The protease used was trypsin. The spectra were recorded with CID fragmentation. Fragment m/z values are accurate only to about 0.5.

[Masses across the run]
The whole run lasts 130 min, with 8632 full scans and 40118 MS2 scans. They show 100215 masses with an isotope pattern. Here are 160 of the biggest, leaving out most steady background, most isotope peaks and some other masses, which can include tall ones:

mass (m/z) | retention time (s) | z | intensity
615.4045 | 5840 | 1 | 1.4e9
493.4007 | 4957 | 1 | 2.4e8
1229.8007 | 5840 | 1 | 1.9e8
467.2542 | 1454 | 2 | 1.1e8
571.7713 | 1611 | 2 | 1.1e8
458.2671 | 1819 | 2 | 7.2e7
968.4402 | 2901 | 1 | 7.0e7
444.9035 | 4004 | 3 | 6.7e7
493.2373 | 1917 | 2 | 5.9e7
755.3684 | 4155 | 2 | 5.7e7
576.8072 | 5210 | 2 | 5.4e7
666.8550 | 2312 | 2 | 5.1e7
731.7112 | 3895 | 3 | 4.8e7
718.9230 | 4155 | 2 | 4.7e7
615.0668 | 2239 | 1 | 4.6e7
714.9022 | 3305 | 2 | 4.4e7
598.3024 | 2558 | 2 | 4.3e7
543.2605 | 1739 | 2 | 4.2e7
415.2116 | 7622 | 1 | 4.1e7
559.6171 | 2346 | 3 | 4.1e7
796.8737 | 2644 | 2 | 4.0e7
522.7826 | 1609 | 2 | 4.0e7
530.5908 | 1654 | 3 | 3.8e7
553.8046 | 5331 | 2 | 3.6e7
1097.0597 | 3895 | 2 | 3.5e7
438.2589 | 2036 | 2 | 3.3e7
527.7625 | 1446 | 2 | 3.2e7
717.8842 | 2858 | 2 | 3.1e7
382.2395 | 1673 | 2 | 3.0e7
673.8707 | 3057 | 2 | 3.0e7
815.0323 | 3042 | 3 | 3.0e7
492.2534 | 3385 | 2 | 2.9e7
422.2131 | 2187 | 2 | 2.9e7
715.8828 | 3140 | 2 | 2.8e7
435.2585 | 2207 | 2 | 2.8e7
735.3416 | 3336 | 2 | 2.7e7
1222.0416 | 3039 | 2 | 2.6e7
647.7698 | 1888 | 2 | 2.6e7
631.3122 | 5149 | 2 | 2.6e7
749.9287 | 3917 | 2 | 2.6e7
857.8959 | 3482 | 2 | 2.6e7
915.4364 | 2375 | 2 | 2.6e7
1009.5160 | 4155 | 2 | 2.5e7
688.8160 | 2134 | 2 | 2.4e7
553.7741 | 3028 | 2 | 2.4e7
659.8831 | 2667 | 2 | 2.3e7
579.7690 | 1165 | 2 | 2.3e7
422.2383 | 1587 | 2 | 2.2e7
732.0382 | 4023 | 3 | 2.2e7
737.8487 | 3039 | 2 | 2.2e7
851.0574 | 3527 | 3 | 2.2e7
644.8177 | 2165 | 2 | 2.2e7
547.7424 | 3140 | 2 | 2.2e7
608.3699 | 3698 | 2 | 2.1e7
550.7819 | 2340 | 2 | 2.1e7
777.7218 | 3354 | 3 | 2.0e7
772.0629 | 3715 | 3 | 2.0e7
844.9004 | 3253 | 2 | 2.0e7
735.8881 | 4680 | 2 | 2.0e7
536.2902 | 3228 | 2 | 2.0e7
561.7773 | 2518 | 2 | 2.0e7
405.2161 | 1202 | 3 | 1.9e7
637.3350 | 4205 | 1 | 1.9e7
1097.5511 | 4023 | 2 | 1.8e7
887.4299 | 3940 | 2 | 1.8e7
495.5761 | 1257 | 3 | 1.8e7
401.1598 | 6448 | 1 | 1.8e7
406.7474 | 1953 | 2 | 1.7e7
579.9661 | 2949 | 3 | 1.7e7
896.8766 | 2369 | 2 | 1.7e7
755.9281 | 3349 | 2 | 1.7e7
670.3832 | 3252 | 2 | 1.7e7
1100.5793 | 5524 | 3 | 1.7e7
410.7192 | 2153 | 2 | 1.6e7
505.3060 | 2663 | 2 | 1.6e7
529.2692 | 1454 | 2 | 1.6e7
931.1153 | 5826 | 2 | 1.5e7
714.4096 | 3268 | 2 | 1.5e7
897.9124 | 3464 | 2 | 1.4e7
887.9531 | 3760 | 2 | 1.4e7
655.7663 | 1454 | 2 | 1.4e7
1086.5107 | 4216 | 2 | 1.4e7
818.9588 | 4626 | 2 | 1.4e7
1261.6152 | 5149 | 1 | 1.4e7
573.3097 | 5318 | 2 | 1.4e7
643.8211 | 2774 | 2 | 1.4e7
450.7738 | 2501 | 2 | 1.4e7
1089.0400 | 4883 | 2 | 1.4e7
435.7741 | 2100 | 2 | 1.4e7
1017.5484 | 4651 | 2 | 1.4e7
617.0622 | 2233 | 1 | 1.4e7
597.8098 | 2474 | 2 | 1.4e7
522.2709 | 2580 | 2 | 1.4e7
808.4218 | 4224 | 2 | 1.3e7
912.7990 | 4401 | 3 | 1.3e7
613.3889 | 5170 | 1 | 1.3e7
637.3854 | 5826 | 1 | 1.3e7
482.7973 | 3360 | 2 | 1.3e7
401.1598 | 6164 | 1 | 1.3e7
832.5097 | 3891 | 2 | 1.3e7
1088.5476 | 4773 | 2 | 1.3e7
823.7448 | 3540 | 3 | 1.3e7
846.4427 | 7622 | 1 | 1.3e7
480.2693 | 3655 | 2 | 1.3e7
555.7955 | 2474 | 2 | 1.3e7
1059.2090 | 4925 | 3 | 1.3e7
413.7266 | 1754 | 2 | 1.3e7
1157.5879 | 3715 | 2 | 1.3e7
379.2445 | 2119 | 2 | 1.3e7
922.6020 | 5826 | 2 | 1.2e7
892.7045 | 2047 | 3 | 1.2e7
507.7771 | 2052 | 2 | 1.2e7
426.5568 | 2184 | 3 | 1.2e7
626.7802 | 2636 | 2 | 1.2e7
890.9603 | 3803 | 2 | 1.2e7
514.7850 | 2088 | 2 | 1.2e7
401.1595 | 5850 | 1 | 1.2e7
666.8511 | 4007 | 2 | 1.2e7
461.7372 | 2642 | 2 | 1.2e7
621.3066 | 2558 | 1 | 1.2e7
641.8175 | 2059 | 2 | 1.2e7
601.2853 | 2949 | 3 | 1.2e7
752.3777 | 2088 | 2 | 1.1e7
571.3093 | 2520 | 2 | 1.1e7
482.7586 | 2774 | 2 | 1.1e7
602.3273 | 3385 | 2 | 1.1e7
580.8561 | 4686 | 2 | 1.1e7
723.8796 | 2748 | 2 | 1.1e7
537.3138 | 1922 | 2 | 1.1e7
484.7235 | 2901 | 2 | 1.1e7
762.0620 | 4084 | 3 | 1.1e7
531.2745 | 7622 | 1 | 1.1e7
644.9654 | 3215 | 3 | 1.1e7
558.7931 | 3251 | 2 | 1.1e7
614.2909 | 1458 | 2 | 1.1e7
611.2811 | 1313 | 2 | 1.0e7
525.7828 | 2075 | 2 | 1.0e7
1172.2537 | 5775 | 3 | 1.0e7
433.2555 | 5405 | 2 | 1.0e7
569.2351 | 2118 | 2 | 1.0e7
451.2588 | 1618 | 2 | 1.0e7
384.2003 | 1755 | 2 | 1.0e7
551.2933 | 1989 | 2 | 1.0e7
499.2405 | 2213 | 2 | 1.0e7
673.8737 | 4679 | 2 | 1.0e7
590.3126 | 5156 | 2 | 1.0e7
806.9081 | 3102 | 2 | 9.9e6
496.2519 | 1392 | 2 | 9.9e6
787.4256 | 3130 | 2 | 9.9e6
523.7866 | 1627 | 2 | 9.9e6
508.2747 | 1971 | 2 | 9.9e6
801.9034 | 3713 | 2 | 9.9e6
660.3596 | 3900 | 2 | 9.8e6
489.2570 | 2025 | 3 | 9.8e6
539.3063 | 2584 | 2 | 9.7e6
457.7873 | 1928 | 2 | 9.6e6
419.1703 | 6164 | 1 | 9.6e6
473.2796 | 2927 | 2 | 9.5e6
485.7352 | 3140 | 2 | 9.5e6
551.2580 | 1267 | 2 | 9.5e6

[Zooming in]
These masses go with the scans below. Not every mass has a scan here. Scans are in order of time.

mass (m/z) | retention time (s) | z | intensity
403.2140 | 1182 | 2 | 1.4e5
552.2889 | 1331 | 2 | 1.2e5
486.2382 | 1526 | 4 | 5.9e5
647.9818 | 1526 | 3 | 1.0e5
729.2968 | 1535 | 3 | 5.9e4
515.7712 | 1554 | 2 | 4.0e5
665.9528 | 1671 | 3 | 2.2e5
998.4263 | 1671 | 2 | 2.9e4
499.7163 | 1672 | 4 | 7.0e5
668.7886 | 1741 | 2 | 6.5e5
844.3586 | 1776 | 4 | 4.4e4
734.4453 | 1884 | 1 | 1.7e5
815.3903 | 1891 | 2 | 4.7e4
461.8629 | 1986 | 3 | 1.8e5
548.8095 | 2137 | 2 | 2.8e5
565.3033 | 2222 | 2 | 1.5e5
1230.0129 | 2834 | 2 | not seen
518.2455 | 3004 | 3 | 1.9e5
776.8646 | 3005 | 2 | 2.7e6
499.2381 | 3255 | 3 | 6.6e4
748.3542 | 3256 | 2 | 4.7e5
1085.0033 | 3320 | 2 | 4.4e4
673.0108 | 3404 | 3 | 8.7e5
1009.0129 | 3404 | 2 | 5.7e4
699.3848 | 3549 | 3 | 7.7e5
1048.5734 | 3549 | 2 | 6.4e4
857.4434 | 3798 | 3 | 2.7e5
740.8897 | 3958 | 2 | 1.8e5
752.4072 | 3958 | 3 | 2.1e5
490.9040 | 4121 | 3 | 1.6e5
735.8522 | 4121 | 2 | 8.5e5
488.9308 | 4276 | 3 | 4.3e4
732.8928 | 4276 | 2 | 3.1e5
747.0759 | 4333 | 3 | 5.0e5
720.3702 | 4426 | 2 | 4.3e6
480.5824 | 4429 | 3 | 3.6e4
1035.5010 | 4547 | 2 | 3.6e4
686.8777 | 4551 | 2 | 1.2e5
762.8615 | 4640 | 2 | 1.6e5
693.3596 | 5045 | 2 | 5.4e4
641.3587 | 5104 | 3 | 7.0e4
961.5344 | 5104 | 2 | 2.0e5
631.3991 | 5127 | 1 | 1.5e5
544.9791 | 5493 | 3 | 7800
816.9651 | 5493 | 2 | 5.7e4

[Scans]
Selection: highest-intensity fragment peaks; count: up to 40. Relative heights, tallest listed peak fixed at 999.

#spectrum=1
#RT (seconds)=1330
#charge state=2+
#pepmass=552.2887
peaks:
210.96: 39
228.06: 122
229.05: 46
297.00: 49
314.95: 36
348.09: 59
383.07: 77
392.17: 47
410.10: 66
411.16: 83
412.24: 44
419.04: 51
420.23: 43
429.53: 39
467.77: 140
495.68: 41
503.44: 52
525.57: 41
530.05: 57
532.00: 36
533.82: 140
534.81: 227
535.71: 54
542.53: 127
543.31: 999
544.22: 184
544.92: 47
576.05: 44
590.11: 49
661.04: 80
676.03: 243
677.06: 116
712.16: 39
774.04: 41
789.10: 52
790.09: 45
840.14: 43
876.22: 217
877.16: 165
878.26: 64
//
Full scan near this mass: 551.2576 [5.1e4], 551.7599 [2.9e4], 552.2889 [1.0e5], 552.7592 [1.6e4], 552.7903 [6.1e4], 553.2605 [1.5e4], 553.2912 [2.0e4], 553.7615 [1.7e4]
Plausible peptides:
- LNSIQEASGGK, probable
- LNSLQEASGGK, unlikely
Peak identities for the first candidate: 348.09 (y4+), 419.04 (y5+), 676.03 (y7+), 789.10 (y8+), 876.22 (y9+), 495.68 (y10++), 228.06 (b2+), 314.95 (b3+), 530.05 (y6-H2O+), 210.96 (b2-NH3+), 297.00 (b3-H2O+), 410.10 (b4-H2O+), 411.16 (b4-NH3+), 543.31 (prec-H2O++), 677.06 (y7+ iso1)

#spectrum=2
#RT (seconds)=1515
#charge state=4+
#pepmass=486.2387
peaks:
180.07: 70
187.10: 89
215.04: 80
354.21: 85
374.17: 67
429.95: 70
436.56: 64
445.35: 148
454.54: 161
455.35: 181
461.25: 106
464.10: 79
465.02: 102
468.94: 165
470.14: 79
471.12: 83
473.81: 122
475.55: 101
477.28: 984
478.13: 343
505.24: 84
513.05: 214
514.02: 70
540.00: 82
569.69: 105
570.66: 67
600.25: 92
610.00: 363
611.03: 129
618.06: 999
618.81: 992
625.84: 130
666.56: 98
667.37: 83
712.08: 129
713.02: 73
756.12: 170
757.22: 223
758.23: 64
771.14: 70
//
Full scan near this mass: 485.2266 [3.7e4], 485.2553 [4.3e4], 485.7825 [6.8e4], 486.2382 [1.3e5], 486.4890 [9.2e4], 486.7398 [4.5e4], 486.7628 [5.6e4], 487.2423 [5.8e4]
Plausible peptides:
- TPQADPPPEDEHIPKDR, probable
Peak identities: 505.24 (y8++), 569.69 (y9++), 618.06 (y10++), 477.28 (y12+++), 513.05 (b5+), 514.02 (b5+ iso1)

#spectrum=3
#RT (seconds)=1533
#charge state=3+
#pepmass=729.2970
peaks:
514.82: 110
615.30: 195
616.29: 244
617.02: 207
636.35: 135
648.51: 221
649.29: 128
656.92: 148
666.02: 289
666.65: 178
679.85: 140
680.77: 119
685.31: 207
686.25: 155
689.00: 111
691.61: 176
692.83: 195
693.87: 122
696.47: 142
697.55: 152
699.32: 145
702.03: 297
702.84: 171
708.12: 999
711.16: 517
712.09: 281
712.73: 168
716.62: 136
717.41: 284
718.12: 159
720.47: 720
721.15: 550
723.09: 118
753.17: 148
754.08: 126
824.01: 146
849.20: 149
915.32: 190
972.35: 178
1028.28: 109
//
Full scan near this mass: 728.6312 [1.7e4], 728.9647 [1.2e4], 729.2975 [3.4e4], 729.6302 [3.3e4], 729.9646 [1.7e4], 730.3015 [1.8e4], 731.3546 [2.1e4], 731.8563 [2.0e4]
Plausible peptides:
- (+42.01)-AENGEHGGPHGGEEESFM(+15.99)EK, probable
Peak identities: 648.51 (y11++), 972.35 (y18++), 514.82 (b10++), 636.35 (b13++), 915.32 (y7+ or y17++)

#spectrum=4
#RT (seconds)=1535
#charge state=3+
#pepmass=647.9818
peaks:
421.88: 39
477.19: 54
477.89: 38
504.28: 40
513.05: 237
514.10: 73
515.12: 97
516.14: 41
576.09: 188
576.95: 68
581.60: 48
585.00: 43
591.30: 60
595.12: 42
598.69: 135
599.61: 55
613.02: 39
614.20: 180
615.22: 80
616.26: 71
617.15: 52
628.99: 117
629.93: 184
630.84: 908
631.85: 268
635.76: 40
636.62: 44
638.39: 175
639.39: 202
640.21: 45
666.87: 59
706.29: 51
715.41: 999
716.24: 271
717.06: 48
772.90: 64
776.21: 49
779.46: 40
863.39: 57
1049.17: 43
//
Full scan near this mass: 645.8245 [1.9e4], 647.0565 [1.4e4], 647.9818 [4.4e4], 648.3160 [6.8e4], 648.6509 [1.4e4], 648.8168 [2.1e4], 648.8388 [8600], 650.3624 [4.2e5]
Plausible peptides:
- TPQADPPPEDEHIPKDR, probable
Peak identities: 515.12 (y4+), 666.87 (y11++), 715.41 (y12++), 772.90 (y13++), 513.05 (b5+), 514.10 (b5+ iso1), 516.14 (y4+ iso1)

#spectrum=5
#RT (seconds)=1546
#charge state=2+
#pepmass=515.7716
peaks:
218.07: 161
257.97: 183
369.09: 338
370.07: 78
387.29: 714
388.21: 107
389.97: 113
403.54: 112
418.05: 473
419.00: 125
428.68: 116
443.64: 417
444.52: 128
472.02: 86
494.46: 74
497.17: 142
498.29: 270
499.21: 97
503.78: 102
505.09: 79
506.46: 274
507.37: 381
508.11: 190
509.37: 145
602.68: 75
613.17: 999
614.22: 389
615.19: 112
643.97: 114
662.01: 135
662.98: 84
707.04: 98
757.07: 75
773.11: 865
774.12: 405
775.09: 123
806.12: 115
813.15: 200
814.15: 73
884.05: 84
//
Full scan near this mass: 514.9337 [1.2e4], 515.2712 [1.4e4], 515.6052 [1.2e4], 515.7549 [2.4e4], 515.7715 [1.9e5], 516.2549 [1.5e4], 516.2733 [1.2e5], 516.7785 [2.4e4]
Plausible peptides:
- SGIC(+57.02)PQAVAK, confident
Peak identities: 218.07 (y2+), 613.17 (y6+), 773.11 (y7+), 387.29 (y7++), 443.64 (y8++), 472.02 (y9++), 257.97 (b3+), 418.05 (b4+), 813.15 (b8+), 497.17 (b5-H2O+), 389.97 (a4+), 506.46 (prec-H2O++), 419.00 (b4+ iso1), 614.22 (y6+ iso1), 774.12 (y7+ iso1), 814.15 (b8+ iso1)

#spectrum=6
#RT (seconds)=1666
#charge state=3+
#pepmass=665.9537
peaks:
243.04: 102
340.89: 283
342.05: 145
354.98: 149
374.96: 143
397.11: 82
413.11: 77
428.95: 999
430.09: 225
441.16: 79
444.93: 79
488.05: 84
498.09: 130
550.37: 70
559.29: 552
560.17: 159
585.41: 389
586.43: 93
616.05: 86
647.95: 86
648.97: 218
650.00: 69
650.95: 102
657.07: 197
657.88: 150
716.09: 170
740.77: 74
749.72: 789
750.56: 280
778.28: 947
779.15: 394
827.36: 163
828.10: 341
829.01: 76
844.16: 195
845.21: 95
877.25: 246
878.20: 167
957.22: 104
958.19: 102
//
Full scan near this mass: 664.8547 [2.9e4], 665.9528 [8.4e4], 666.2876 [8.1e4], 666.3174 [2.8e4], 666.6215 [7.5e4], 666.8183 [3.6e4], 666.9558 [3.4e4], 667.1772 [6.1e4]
Plausible peptides:
- LEVVGPGGDPEGGHGDDDHH, probable
Peak identities: 444.93 (y8++), 749.72 (y15++), 778.28 (y16++), 828.10 (y17++), 877.25 (y18++), 585.41 (y18+++), 243.04 (b2+), 441.16 (b4+), 498.09 (b5+), 740.77 (y15-H2O++)

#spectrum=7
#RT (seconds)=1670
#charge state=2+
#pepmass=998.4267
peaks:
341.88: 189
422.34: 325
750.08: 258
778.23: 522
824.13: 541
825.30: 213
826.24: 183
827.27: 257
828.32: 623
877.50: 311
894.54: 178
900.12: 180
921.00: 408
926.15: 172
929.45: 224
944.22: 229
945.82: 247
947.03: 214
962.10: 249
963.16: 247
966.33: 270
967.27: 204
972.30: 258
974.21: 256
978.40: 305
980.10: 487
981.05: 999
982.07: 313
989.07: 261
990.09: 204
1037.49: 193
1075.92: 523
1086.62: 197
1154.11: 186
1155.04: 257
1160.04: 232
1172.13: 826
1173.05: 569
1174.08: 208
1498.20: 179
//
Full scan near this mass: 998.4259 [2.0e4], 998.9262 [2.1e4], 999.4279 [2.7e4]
The same neutral mass as scan 6, at another charge and at about the same time. The peaks in common include that scan's y15++, y16++ and y18++.
Plausible peptides:
- LEVVGPGGDPEGGHGDDDHH, probable
Peak identities: 1172.13 (y11+), 1498.20 (y15+), 750.08 (y15++), 778.23 (y16++), 877.50 (y18++), 341.88 (b3+), 824.13 (b9+), 1154.11 (y11-H2O+), 921.00 (b10+ or b19++), 989.07 (prec-H2O++), 825.30 (b9+ iso1), 1173.05 (y11+ iso1)

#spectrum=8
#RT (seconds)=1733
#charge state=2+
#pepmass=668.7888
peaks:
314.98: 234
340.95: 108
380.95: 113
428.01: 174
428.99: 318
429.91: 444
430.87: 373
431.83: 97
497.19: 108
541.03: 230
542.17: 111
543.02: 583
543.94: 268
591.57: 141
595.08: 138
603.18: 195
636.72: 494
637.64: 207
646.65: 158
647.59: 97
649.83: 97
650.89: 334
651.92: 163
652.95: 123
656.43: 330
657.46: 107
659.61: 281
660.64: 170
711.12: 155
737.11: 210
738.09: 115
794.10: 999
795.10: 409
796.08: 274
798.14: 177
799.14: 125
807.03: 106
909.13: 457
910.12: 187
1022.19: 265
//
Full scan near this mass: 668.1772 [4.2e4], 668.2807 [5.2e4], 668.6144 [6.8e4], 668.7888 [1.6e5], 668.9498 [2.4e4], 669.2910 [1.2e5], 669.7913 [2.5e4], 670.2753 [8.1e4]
Plausible peptides:
- GPC(+57.02)LDGPVC(+57.02)SM(+15.99)K, confident
Peak identities: 380.95 (y3+), 541.03 (y4+), 737.11 (y6+), 794.10 (y7+), 909.13 (y8+), 1022.19 (y9+), 591.57 (y10++), 314.98 (b3+), 428.01 (b4+), 543.02 (b5+), 659.61 (prec-H2O++), 542.17 (y4+ iso1), 543.94 (b5+ iso1), 738.09 (y6+ iso1), 795.10 (y7+ iso1), 910.12 (y8+ iso1)

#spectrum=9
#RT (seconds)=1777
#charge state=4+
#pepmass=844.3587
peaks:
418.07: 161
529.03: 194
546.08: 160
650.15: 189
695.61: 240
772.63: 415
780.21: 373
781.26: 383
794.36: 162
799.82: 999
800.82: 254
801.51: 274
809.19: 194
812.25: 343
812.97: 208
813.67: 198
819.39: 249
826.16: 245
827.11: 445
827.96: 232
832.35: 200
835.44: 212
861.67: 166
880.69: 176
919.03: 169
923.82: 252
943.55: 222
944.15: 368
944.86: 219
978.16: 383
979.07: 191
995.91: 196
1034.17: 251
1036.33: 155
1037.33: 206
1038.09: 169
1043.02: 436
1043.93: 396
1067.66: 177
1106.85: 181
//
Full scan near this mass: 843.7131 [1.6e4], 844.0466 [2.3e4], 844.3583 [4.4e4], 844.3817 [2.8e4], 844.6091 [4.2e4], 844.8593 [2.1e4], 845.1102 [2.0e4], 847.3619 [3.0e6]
Plausible peptides:
- (+42.01)-MDTTDEKDPNISGQKEEDHQDEEDQPSSK, confident
Peak identities: 418.07 (y4+), 546.08 (y5+), 772.63 (y13++), 1037.33 (y18++), 799.82 (y21+++), 995.91 (y26+++), 978.16 (b8+), 695.61 (b12++), 1106.85 (b19++), 781.26 (b20+++), 944.15 (b24+++), 979.07 (b8+ iso1)

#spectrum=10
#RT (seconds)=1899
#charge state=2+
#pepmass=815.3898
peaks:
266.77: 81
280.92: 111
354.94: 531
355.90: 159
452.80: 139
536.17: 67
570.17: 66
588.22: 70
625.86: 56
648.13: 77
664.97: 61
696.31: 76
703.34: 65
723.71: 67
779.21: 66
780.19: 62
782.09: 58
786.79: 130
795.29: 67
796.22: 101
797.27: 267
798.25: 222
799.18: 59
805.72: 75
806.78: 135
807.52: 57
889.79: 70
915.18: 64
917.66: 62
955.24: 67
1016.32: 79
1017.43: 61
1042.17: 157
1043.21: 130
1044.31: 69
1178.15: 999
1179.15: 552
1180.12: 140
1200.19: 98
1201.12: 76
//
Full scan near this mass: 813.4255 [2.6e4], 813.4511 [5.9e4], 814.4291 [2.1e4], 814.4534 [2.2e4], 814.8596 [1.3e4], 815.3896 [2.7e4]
Plausible peptides:
- SDVQSAN(+0.98)GNIADNPVK, possible
Peak identities: 1042.17 (y10+), 1200.19 (y12+), 588.22 (b6+), 570.17 (b6-H2O+), 1043.21 (y10+ iso1), 1201.12 (y12+ iso1)

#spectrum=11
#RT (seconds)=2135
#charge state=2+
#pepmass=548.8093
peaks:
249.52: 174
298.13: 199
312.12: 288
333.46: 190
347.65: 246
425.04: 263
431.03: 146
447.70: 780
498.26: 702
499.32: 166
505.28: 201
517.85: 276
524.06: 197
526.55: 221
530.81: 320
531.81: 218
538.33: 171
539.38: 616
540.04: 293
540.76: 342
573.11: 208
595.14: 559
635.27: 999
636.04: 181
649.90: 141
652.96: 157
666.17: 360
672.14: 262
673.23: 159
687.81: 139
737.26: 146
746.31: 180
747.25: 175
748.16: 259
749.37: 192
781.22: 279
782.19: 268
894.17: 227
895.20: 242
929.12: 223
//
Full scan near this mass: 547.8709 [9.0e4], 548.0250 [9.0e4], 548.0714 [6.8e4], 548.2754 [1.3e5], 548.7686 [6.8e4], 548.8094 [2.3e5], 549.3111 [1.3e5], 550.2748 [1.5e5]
Plausible peptides:
- TTIDAGLLHR, confident
Peak identities: 312.12 (y2+), 425.04 (y3+), 595.14 (y5+), 666.17 (y6+), 781.22 (y7+), 447.70 (y8++), 498.26 (y9++), 431.03 (b4+), 672.14 (b7+), 298.13 (y5++ or b3-H2O+), 539.38 (prec-H2O++)

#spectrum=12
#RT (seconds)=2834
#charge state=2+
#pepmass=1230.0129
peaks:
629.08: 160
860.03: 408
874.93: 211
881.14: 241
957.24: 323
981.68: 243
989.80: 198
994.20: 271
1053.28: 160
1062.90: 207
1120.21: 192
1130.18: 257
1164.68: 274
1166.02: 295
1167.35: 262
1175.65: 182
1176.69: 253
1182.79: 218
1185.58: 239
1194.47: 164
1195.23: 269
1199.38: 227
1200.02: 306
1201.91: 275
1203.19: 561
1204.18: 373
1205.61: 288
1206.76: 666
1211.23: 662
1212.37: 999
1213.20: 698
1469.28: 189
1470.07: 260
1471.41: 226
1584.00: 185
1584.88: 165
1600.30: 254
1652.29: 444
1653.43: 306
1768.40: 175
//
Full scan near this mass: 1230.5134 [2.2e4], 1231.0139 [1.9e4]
Plausible peptides:
- EAMEWLDDNQSAEKEDYEEK, possible
Peak identities: 1130.18 (y18++), 629.08 (b5-H2O+)

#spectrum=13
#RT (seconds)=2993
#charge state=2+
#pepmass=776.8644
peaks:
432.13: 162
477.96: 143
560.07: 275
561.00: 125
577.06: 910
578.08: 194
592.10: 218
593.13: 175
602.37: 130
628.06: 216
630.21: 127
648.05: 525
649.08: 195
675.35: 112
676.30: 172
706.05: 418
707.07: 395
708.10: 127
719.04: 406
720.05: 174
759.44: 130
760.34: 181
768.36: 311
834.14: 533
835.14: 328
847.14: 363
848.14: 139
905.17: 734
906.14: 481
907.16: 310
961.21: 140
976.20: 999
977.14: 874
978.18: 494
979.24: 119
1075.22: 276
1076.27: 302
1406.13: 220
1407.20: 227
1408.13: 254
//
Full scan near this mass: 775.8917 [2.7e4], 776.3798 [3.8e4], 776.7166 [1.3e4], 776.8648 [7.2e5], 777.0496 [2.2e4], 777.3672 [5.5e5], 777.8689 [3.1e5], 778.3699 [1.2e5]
Plausible peptides:
- SDFQVAAQNC(+57.02)WVK, confident
Peak identities: 432.13 (y3+), 592.10 (y4+), 706.05 (y5+), 834.14 (y6+), 905.17 (y7+), 976.20 (y8+), 1075.22 (y9+), 602.37 (y10++), 477.96 (b4+), 577.06 (b5+), 648.05 (b6+), 719.04 (b7+), 847.14 (b8+), 961.21 (b9+), 560.07 (b5-NH3+), 561.00 (b5-NH3+ iso1), 578.08 (b5+ iso1), 649.08 (b6+ iso1), 720.05 (b7+ iso1), 835.14 (y6+ iso1), 848.14 (b8+ iso1), 906.14 (y7+ iso1)

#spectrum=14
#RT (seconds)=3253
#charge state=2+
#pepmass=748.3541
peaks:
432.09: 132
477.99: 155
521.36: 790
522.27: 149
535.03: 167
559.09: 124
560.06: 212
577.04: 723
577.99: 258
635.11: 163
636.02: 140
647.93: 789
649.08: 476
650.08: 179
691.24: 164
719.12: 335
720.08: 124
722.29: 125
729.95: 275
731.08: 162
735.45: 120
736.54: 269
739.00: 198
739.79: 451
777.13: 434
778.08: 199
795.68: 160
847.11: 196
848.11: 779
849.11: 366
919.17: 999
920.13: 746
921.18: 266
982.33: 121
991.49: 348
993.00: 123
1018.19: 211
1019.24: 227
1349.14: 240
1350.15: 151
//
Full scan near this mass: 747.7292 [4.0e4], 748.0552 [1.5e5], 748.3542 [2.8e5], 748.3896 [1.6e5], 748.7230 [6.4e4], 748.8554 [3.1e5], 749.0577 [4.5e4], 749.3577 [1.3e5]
Relative to scan 13, the neutral mass is about 57.02 Da lighter. Shared peaks include that scan's b4+, b5+, b6+, b7+, b8+ and y3+. Moved by the same mass: that scan's y4+ to 535.03, y5+ to 649.08, y6+ to 777.13, y7+ to 848.11, y8+ to 919.17.
Plausible peptides:
- SDFQVAAQNCWVK, confident
Peak identities: 432.09 (y3+), 535.03 (y4+), 649.08 (y5+), 777.13 (y6+), 848.11 (y7+), 919.17 (y8+), 1018.19 (y9+), 477.99 (b4+), 577.04 (b5+), 647.93 (b6+), 719.12 (b7+), 847.11 (b8+), 559.09 (b5-H2O+), 560.06 (b5-NH3+), 739.00 (prec-H2O++), 577.99 (b5+ iso1), 650.08 (y5+ iso1), 720.08 (b7+ iso1), 778.08 (y6+ iso1), 849.11 (y7+ iso1), 920.13 (y8+ iso1)

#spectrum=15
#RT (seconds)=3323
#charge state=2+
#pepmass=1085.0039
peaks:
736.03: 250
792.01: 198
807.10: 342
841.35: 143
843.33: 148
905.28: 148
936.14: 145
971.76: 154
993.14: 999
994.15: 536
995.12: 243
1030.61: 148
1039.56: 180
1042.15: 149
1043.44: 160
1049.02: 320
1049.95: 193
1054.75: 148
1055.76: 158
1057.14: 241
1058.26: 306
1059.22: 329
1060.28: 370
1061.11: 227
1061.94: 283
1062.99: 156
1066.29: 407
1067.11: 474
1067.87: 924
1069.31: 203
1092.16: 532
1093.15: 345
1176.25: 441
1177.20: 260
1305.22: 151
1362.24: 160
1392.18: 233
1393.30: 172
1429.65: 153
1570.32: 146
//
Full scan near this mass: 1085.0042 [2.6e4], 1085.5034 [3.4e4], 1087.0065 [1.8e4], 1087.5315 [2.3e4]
Plausible peptides:
- LLEEYESGGVVGEAC(+57.02)QC(+57.02)IR, confident
Peak identities: 736.03 (y5+), 807.10 (y6+), 936.14 (y7+), 993.14 (y8+), 1092.16 (y9+), 1305.22 (y12+), 971.76 (y17++), 1176.25 (b11+), 1362.24 (b13+), 1059.22 (b10-H2O+), 994.15 (y8+ iso1), 1093.15 (y9+ iso1), 1177.20 (b11+ iso1)

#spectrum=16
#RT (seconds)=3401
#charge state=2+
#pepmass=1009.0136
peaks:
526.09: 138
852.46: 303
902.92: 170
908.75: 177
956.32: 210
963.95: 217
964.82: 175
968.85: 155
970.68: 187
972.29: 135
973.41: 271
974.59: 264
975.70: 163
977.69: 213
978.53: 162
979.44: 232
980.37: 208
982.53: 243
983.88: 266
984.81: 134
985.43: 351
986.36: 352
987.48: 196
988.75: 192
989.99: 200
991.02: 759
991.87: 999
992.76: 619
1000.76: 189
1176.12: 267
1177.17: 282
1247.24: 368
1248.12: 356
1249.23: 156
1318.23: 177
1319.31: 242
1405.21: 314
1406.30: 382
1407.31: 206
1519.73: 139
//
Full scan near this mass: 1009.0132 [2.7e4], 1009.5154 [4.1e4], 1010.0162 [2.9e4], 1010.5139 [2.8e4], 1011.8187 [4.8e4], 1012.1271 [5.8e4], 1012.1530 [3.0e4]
Plausible peptides:
- SLIANLSAANC(+57.02)YNVEHLK, probable
Peak identities: 526.09 (y4+), 1176.12 (y9+), 1247.24 (y10+), 1318.23 (y11+), 1405.21 (y12+), 852.46 (y15++), 908.75 (y16++), 956.32 (y17-H2O++), 1248.12 (y10+ iso1)

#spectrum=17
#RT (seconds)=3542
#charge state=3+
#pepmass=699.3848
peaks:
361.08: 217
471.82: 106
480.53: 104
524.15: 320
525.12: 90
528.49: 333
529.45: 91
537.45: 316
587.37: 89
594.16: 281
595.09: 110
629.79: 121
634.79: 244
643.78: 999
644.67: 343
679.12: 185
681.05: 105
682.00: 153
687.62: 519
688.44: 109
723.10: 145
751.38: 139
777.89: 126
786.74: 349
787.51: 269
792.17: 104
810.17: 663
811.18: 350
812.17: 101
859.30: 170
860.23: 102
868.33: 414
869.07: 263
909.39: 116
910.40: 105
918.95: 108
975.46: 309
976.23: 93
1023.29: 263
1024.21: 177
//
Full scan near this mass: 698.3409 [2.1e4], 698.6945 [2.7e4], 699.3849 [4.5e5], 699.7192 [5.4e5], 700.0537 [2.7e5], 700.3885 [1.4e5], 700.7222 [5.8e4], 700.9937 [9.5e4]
Plausible peptides:
- LRDPYITTLNVSQAYTLK, confident
Peak identities: 361.08 (y3+), 524.15 (y4+), 723.10 (y6+), 810.17 (y7+), 909.39 (y8+), 1023.29 (y9+), 859.30 (b7+), 480.53 (b8++), 537.45 (b9++), 594.16 (b10++), 643.78 (b11++), 687.62 (b12++), 751.38 (b13++), 786.74 (b14++), 868.33 (b15++), 918.95 (b16++), 975.46 (b17++), 634.79 (b11-H2O++), 777.89 (b14-H2O++), 525.12 (y4+ iso1), 811.18 (y7+ iso1), 860.23 (b7+ iso1), 1024.21 (y9+ iso1)

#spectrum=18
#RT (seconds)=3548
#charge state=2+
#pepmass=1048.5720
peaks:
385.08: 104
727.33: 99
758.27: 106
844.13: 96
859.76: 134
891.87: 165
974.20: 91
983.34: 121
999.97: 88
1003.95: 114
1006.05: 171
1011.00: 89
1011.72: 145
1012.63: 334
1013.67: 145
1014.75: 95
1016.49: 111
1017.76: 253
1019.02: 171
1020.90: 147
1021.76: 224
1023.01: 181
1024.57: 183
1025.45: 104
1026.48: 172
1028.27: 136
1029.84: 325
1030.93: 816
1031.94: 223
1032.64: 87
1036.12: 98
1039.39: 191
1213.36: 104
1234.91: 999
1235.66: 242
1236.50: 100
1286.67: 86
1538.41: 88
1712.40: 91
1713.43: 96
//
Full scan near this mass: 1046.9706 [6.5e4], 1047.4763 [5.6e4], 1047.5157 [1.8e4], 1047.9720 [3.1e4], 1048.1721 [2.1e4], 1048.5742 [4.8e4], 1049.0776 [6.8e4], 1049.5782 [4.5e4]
Plausible peptides:
- LRDPYITTLNVSQAYTLK, possible
Peak identities: 385.08 (b3+), 758.27 (b6+), 1286.67 (b11+), 1039.39 (prec-H2O++)

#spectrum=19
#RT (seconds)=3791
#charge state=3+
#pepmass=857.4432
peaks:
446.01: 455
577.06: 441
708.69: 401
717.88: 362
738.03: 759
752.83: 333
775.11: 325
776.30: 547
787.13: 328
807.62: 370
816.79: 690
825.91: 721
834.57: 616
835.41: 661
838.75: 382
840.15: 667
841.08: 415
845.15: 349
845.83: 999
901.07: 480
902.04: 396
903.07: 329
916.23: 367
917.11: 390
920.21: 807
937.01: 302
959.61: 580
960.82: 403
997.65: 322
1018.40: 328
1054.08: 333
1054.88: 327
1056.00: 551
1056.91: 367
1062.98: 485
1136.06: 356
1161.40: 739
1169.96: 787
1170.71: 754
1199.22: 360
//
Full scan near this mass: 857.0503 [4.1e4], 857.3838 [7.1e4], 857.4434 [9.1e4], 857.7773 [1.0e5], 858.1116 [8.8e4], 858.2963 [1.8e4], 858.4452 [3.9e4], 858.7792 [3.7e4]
Plausible peptides:
- DKITELGTPAPVLVSEGANTMDVGR, probable
Peak identities: 446.01 (y4+), 577.06 (y5+), 920.21 (y9+), 717.88 (b14++), 825.91 (b16++), 997.65 (b20++), 1062.98 (b21++), 1169.96 (b23++)

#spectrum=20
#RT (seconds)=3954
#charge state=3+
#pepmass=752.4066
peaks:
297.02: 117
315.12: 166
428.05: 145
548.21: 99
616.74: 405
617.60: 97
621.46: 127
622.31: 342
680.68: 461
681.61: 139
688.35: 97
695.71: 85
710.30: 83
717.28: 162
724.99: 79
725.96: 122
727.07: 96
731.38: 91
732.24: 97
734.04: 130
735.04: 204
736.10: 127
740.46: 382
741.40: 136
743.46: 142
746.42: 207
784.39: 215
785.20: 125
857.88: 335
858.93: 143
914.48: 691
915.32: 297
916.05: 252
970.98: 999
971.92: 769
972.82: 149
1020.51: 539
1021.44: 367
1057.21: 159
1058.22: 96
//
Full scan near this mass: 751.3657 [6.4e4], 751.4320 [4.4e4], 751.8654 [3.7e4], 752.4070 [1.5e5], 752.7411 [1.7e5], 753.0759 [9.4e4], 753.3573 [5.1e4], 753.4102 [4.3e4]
Plausible peptides:
- NTVIIM(+15.99)TSNLGAEHLLSGLAGK, probable
Peak identities: 548.21 (y11++), 734.04 (y15++), 784.39 (y16++), 857.88 (y17++), 914.48 (y18++), 970.98 (y19++), 1020.51 (y20++), 315.12 (b3+), 688.35 (b6+), 616.74 (b12++), 724.99 (y15-H2O++), 680.68 (b13++ or y20+++), 740.46 (b14-H2O++ or y8-H2O+), 746.42 (prec-H2O+++)

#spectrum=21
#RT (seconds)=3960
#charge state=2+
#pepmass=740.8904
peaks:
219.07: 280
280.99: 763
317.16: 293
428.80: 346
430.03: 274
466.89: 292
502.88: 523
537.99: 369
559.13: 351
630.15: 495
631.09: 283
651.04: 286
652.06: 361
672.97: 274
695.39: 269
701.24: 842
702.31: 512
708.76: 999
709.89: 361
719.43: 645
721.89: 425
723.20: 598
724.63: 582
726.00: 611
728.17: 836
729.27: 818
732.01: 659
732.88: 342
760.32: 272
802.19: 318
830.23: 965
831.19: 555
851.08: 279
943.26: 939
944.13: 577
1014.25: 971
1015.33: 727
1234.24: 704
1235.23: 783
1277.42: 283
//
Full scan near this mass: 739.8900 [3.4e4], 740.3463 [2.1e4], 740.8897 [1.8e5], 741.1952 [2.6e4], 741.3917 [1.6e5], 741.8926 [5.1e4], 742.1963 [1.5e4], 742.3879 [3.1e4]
Plausible peptides:
- M(+15.99)VGYALEAAEILGK, confident
Peak identities: 317.16 (y3+), 559.13 (y5+), 630.15 (y6+), 701.24 (y7+), 830.23 (y8+), 943.26 (y9+), 1014.25 (y10+), 466.89 (b4+), 537.99 (b5+), 651.04 (b6+), 851.08 (b8+), 1277.42 (b12+), 219.07 (a2+), 732.01 (prec-H2O++), 831.19 (y8+ iso1), 944.13 (y9+ iso1), 1015.33 (y10+ iso1)

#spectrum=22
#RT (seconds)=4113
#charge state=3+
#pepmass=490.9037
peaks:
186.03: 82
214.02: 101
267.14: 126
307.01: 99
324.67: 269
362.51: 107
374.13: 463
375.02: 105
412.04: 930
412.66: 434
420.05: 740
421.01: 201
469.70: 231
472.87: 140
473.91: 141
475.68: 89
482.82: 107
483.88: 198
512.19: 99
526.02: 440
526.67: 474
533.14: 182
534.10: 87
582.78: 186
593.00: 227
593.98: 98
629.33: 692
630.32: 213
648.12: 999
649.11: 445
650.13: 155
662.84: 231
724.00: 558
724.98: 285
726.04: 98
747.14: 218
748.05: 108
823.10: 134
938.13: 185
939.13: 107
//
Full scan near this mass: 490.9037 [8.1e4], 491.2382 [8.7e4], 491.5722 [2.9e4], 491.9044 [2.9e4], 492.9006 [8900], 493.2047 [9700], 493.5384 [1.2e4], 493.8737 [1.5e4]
Plausible peptides:
- NVTDYMVDIIC(+57.02)K, confident
Peak identities: 307.01 (y2+), 420.05 (y3+), 533.14 (y4+), 267.14 (y4++), 648.12 (y5+), 324.67 (y5++), 747.14 (y6+), 374.13 (y6++), 629.33 (y10++), 214.02 (b2+), 593.00 (b5+), 724.00 (b6+), 362.51 (b6++), 823.10 (b7+), 412.04 (b7++), 938.13 (b8+), 469.70 (b8++), 526.67 (b9++), 582.78 (b10++), 662.84 (b11++), 512.19 (y8-H2O++), 421.01 (y3+ iso1), 534.10 (y4+ iso1), 593.98 (b5+ iso1), 649.11 (y5+ iso1), 724.98 (b6+ iso1), 748.05 (y6+ iso1), 939.13 (b8+ iso1)

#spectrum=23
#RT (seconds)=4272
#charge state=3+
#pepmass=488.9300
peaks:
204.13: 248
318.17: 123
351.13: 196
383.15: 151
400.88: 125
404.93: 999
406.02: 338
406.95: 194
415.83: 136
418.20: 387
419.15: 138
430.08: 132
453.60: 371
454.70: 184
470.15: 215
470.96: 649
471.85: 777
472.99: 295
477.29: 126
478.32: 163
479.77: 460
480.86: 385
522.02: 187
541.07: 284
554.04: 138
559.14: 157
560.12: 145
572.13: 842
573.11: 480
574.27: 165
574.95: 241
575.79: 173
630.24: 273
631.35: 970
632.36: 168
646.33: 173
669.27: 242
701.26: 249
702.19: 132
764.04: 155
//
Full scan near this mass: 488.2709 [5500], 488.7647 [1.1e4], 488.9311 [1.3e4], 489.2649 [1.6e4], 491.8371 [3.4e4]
Relative to scan 21, the neutral mass is about 16.00 Da lighter. Recurring here: scan 21's y5+, y6+ and y7+. Moved by the same mass: scan 21's b5+ to 522.02.
Plausible peptides:
- MVGYALEAAEILGK, confident
Peak identities: 204.13 (y2+), 430.08 (y4+), 559.14 (y5+), 630.24 (y6+), 701.26 (y7+), 351.13 (y7++), 415.83 (y8++), 522.02 (b5+), 418.20 (b8++), 453.60 (b9++), 574.95 (b11++), 631.35 (b12++), 702.19 (y7+ iso1)

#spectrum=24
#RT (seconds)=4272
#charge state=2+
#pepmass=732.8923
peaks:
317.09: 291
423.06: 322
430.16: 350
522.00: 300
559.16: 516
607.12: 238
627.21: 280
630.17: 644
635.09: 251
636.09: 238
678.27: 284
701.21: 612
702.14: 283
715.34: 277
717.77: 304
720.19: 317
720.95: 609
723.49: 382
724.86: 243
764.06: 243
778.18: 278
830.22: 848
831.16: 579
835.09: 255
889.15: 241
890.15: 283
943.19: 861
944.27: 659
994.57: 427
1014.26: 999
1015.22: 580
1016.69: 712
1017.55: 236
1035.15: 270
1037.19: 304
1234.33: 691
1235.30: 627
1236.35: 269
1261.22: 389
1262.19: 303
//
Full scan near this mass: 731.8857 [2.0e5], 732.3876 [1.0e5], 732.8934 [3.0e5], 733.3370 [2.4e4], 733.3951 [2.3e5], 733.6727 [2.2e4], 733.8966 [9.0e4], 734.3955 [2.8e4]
Same neutral mass as scan 23, at another charge and at about the same time. Shared peaks include scan 23's b5+, y4+, y5+, y6+ and y7+.
Plausible peptides:
- MVGYALEAAEILGK, confident
Peak identities: 317.09 (y3+), 430.16 (y4+), 559.16 (y5+), 630.17 (y6+), 701.21 (y7+), 830.22 (y8+), 943.19 (y9+), 1014.26 (y10+), 1234.33 (y12+), 522.00 (b5+), 635.09 (b6+), 764.06 (b7+), 835.09 (b8+), 1035.15 (b10+), 607.12 (a6+), 723.49 (prec-H2O++), 702.14 (y7+ iso1), 831.16 (y8+ iso1), 944.27 (y9+ iso1), 1015.22 (y10+ iso1), 1235.30 (y12+ iso1)

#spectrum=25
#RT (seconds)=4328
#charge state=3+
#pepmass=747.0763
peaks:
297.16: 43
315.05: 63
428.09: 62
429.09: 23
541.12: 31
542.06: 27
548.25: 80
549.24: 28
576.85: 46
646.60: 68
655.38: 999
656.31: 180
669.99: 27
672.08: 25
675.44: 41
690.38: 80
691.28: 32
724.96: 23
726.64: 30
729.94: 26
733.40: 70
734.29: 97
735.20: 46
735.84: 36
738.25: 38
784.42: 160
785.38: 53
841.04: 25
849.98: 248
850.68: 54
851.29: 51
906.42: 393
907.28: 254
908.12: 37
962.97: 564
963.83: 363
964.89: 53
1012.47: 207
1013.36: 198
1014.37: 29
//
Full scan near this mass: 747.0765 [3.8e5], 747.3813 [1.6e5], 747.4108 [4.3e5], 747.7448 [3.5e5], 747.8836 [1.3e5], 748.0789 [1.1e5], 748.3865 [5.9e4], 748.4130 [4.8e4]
Relative to scan 20, this peptide measures about 15.99 Da lighter. Recurring here: scan 20's b3+, y11++, y15++ and y16++. Moved by the same mass, divided by the ion's charge: that scan's y17++ to 849.98, y18++ to 906.42, y19++ to 962.97, y20++ to 1012.47.
Plausible peptides:
- NTVIIMTSNLGAEHLLSGLAGK, probable
Peak identities: 548.25 (y11++), 576.85 (y12++), 690.38 (y14++), 734.29 (y15++), 784.42 (y16++), 849.98 (y17++), 906.42 (y18++), 962.97 (y19++), 1012.47 (y20++), 315.05 (b3+), 297.16 (b3-H2O+), 655.38 (b6-NH3+), 656.31 (b6-NH3+ iso1)

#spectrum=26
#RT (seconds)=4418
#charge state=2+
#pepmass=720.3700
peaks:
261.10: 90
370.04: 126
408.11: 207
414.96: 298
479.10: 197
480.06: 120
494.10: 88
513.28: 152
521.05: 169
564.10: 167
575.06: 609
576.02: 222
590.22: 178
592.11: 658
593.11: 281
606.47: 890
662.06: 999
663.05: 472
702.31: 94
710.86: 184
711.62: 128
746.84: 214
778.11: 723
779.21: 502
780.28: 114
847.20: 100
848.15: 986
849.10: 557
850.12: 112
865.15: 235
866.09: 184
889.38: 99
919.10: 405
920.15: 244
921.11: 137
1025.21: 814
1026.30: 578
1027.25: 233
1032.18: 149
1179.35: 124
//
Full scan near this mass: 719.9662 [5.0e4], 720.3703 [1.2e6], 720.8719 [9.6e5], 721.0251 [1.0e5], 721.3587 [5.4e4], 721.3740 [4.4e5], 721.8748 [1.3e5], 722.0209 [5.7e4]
Plausible peptides:
- IFFIAWSPDTSR, probable
Peak identities: 575.06 (y5+), 662.06 (y6+), 848.15 (y7+), 919.10 (y8+), 1032.18 (y9+), 1179.35 (y10+), 590.22 (y10++), 408.11 (b3+), 521.05 (b4+), 592.11 (b5+), 778.11 (b6+), 865.15 (b7+), 847.20 (b7-H2O+), 564.10 (a5+), 576.02 (y5+ iso1), 593.11 (b5+ iso1), 663.05 (y6+ iso1), 849.10 (y7+ iso1), 920.15 (y8+ iso1)

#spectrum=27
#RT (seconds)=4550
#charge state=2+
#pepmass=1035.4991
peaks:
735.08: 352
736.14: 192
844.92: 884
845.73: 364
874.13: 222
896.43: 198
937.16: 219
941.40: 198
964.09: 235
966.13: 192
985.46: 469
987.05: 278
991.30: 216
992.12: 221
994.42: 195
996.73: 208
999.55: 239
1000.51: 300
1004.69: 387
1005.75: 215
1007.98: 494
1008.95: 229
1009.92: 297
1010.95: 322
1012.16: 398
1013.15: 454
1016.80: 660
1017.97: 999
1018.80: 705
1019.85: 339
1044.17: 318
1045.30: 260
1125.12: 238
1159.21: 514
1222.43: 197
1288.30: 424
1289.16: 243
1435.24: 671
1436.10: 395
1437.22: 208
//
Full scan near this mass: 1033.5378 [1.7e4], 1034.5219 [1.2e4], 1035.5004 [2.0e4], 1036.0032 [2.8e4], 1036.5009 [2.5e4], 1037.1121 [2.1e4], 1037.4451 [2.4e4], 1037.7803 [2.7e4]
Plausible peptides:
- TSFISVFEDPVIDETNEK, probable
Peak identities: 735.08 (y6+), 1044.17 (y9+), 1159.21 (y10+), 1288.30 (y11+), 1435.24 (y12+), 941.40 (y16++), 1222.43 (b11+), 736.14 (y6+ iso1), 1045.30 (y9+ iso1), 1289.16 (y11+ iso1), 1436.10 (y12+ iso1)

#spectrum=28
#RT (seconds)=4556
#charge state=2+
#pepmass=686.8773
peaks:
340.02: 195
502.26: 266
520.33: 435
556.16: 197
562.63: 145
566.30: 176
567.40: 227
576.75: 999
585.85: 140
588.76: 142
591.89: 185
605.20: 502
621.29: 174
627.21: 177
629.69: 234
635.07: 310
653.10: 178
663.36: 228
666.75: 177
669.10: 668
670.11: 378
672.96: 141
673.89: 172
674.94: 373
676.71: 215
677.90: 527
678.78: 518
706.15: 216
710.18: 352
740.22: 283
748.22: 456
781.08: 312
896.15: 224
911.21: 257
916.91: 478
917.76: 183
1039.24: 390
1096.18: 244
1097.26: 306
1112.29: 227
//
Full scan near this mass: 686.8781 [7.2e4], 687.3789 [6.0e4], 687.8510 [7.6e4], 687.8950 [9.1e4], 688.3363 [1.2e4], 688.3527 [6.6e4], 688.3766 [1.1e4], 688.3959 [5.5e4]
Plausible peptides:
- LYSLDGSAIIHAL, confident
Peak identities: 340.02 (y3+), 566.30 (y5+), 781.08 (y8+), 896.15 (y9+), 1096.18 (y11+), 591.89 (b5+), 706.15 (y7-H2O+), 621.29 (b12++ or y12-H2O++), 677.90 (prec-H2O++)

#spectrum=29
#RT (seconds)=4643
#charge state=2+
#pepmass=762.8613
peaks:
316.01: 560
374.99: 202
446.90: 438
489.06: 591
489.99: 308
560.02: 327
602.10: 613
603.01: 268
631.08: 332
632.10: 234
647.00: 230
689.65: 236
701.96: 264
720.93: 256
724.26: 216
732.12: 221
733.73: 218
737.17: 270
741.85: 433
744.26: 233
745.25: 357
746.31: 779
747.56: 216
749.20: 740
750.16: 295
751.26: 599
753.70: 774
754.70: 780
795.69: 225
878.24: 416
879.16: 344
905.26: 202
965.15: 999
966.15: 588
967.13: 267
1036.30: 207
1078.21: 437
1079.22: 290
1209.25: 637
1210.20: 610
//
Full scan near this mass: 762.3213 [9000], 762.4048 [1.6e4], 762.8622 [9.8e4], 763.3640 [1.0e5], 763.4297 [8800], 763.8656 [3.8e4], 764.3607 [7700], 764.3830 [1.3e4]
Plausible peptides:
- WEMLSEFLNAER, confident
Peak identities: 374.99 (y3+), 489.06 (y4+), 602.10 (y5+), 749.20 (y6+), 878.24 (y7+), 965.15 (y8+), 1078.21 (y9+), 1209.25 (y10+), 316.01 (b2+), 446.90 (b3+), 560.02 (b4+), 647.00 (b5+), 1036.30 (b8+), 732.12 (y6-NH3+), 905.26 (b7-H2O+), 753.70 (prec-H2O++), 603.01 (y5+ iso1), 750.16 (y6+ iso1), 966.15 (y8+ iso1), 1079.22 (y9+ iso1), 1210.20 (y10+ iso1)

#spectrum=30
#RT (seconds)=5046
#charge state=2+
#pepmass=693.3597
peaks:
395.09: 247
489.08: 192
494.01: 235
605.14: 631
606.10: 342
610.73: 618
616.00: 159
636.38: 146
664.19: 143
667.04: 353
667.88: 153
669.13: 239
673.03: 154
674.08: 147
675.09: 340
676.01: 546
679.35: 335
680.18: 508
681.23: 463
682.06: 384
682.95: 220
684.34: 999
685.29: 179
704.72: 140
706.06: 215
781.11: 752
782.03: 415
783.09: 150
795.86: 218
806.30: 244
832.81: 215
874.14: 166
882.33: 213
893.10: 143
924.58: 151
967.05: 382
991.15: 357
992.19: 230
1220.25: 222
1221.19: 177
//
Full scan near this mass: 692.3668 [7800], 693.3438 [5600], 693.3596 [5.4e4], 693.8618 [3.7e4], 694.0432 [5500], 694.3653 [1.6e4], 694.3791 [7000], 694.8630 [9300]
Plausible peptides:
- YVLTGATWVTGAF, possible
Peak identities: 395.09 (y4+), 494.01 (y5+), 680.18 (y6+), 781.11 (y7+), 605.14 (b6+), 706.06 (b7+), 991.15 (b9+), 1220.25 (b12+), 874.14 (b8-H2O+), 684.34 (prec-H2O++), 782.03 (y7+ iso1), 992.19 (b9+ iso1), 1221.19 (b12+ iso1)

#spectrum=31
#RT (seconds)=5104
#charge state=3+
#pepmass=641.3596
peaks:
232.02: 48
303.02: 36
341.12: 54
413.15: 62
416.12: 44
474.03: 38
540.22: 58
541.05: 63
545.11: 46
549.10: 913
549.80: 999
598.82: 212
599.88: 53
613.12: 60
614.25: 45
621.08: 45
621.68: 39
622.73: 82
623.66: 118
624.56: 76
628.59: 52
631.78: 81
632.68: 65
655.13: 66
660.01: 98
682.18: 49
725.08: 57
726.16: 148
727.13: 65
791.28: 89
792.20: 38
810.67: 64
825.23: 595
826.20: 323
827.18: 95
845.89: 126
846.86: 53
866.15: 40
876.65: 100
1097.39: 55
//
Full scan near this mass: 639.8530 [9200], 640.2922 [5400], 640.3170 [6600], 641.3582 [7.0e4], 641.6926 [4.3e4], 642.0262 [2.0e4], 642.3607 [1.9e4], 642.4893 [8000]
Plausible peptides:
- AVIDDVLVPLNLDEIAGR, confident
Peak identities: 232.02 (y2+), 303.02 (y3+), 416.12 (y4+), 545.11 (y5+), 660.01 (y6+), 1097.39 (y10+), 549.80 (y10++), 598.82 (y11++), 655.13 (y12++), 876.65 (y16++), 613.12 (b6+), 726.16 (b7+), 825.23 (b8+), 631.78 (b12++), 845.89 (b16++), 540.22 (y10-H2O++), 622.73 (b12-H2O++), 727.13 (b7+ iso1), 826.20 (b8+ iso1)

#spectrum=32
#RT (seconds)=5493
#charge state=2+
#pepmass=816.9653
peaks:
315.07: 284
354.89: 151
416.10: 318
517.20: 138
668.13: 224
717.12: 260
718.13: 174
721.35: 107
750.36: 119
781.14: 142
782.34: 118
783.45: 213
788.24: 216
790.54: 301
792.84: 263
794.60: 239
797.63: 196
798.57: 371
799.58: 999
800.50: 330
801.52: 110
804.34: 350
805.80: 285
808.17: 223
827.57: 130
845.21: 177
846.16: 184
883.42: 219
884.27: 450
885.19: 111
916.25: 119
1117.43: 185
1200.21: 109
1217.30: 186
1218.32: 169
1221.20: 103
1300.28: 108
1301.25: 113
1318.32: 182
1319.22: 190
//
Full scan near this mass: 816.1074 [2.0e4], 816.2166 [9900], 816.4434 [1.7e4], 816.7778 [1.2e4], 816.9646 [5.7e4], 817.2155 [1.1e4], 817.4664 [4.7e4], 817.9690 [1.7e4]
Plausible peptides:
- SIIVDFIQSLTTPAK, probable
Peak identities: 315.07 (y3+), 416.10 (y4+), 517.20 (y5+), 717.12 (y7+), 845.21 (y8+), 788.24 (b7+), 916.25 (b8+), 1217.30 (b11+), 1318.32 (b12+), 1218.32 (b11+ iso1)

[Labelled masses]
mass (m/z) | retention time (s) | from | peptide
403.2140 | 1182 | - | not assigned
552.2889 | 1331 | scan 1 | LNSIQEASGGK
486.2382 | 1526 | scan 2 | TPQADPPPEDEHIPKDR
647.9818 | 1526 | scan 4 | TPQADPPPEDEHIPKDR
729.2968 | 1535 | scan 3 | (+42.01)-AENGEHGGPHGGEEESFM(+15.99)EK
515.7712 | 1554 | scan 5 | SGIC(+57.02)PQAVAK
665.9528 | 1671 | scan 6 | LEVVGPGGDPEGGHGDDDHH
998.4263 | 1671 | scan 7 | LEVVGPGGDPEGGHGDDDHH
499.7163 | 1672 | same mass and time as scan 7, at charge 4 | LEVVGPGGDPEGGHGDDDHH
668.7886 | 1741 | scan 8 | GPC(+57.02)LDGPVC(+57.02)SM(+15.99)K
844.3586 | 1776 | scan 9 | (+42.01)-MDTTDEKDPNISGQKEEDHQDEEDQPSSK
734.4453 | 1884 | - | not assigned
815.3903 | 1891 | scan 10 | SDVQSAN(+0.98)GNIADNPVK (uncertain)
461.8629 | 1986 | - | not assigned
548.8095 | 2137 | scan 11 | TTIDAGLLHR
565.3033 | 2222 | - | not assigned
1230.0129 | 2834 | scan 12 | EAMEWLDDNQSAEKEDYEEK (uncertain)
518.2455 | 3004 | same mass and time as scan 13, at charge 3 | SDFQVAAQNC(+57.02)WVK
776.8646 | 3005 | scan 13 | SDFQVAAQNC(+57.02)WVK
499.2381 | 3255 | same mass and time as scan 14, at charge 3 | SDFQVAAQNCWVK
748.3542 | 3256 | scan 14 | SDFQVAAQNCWVK
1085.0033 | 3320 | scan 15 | LLEEYESGGVVGEAC(+57.02)QC(+57.02)IR
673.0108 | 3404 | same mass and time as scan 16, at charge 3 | SLIANLSAANC(+57.02)YNVEHLK
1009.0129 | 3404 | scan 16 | SLIANLSAANC(+57.02)YNVEHLK
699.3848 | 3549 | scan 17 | LRDPYITTLNVSQAYTLK
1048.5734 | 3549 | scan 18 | LRDPYITTLNVSQAYTLK (uncertain)
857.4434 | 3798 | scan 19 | DKITELGTPAPVLVSEGANTMDVGR
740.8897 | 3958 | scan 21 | M(+15.99)VGYALEAAEILGK
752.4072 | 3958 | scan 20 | NTVIIM(+15.99)TSNLGAEHLLSGLAGK
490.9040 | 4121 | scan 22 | NVTDYMVDIIC(+57.02)K
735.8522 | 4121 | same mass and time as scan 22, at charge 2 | NVTDYMVDIIC(+57.02)K
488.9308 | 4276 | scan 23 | MVGYALEAAEILGK
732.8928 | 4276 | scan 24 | MVGYALEAAEILGK
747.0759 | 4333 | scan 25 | NTVIIMTSNLGAEHLLSGLAGK
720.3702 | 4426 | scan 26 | IFFIAWSPDTSR
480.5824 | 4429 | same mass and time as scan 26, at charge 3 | IFFIAWSPDTSR
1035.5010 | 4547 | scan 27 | TSFISVFEDPVIDETNEK
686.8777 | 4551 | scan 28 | LYSLDGSAIIHAL
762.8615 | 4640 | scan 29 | WEMLSEFLNAER
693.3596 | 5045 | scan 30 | YVLTGATWVTGAF (uncertain)
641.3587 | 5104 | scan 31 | AVIDDVLVPLNLDEIAGR
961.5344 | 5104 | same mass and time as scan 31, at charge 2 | AVIDDVLVPLNLDEIAGR
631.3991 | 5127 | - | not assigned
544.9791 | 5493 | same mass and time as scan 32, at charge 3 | SIIVDFIQSLTTPAK
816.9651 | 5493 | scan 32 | SIIVDFIQSLTTPAK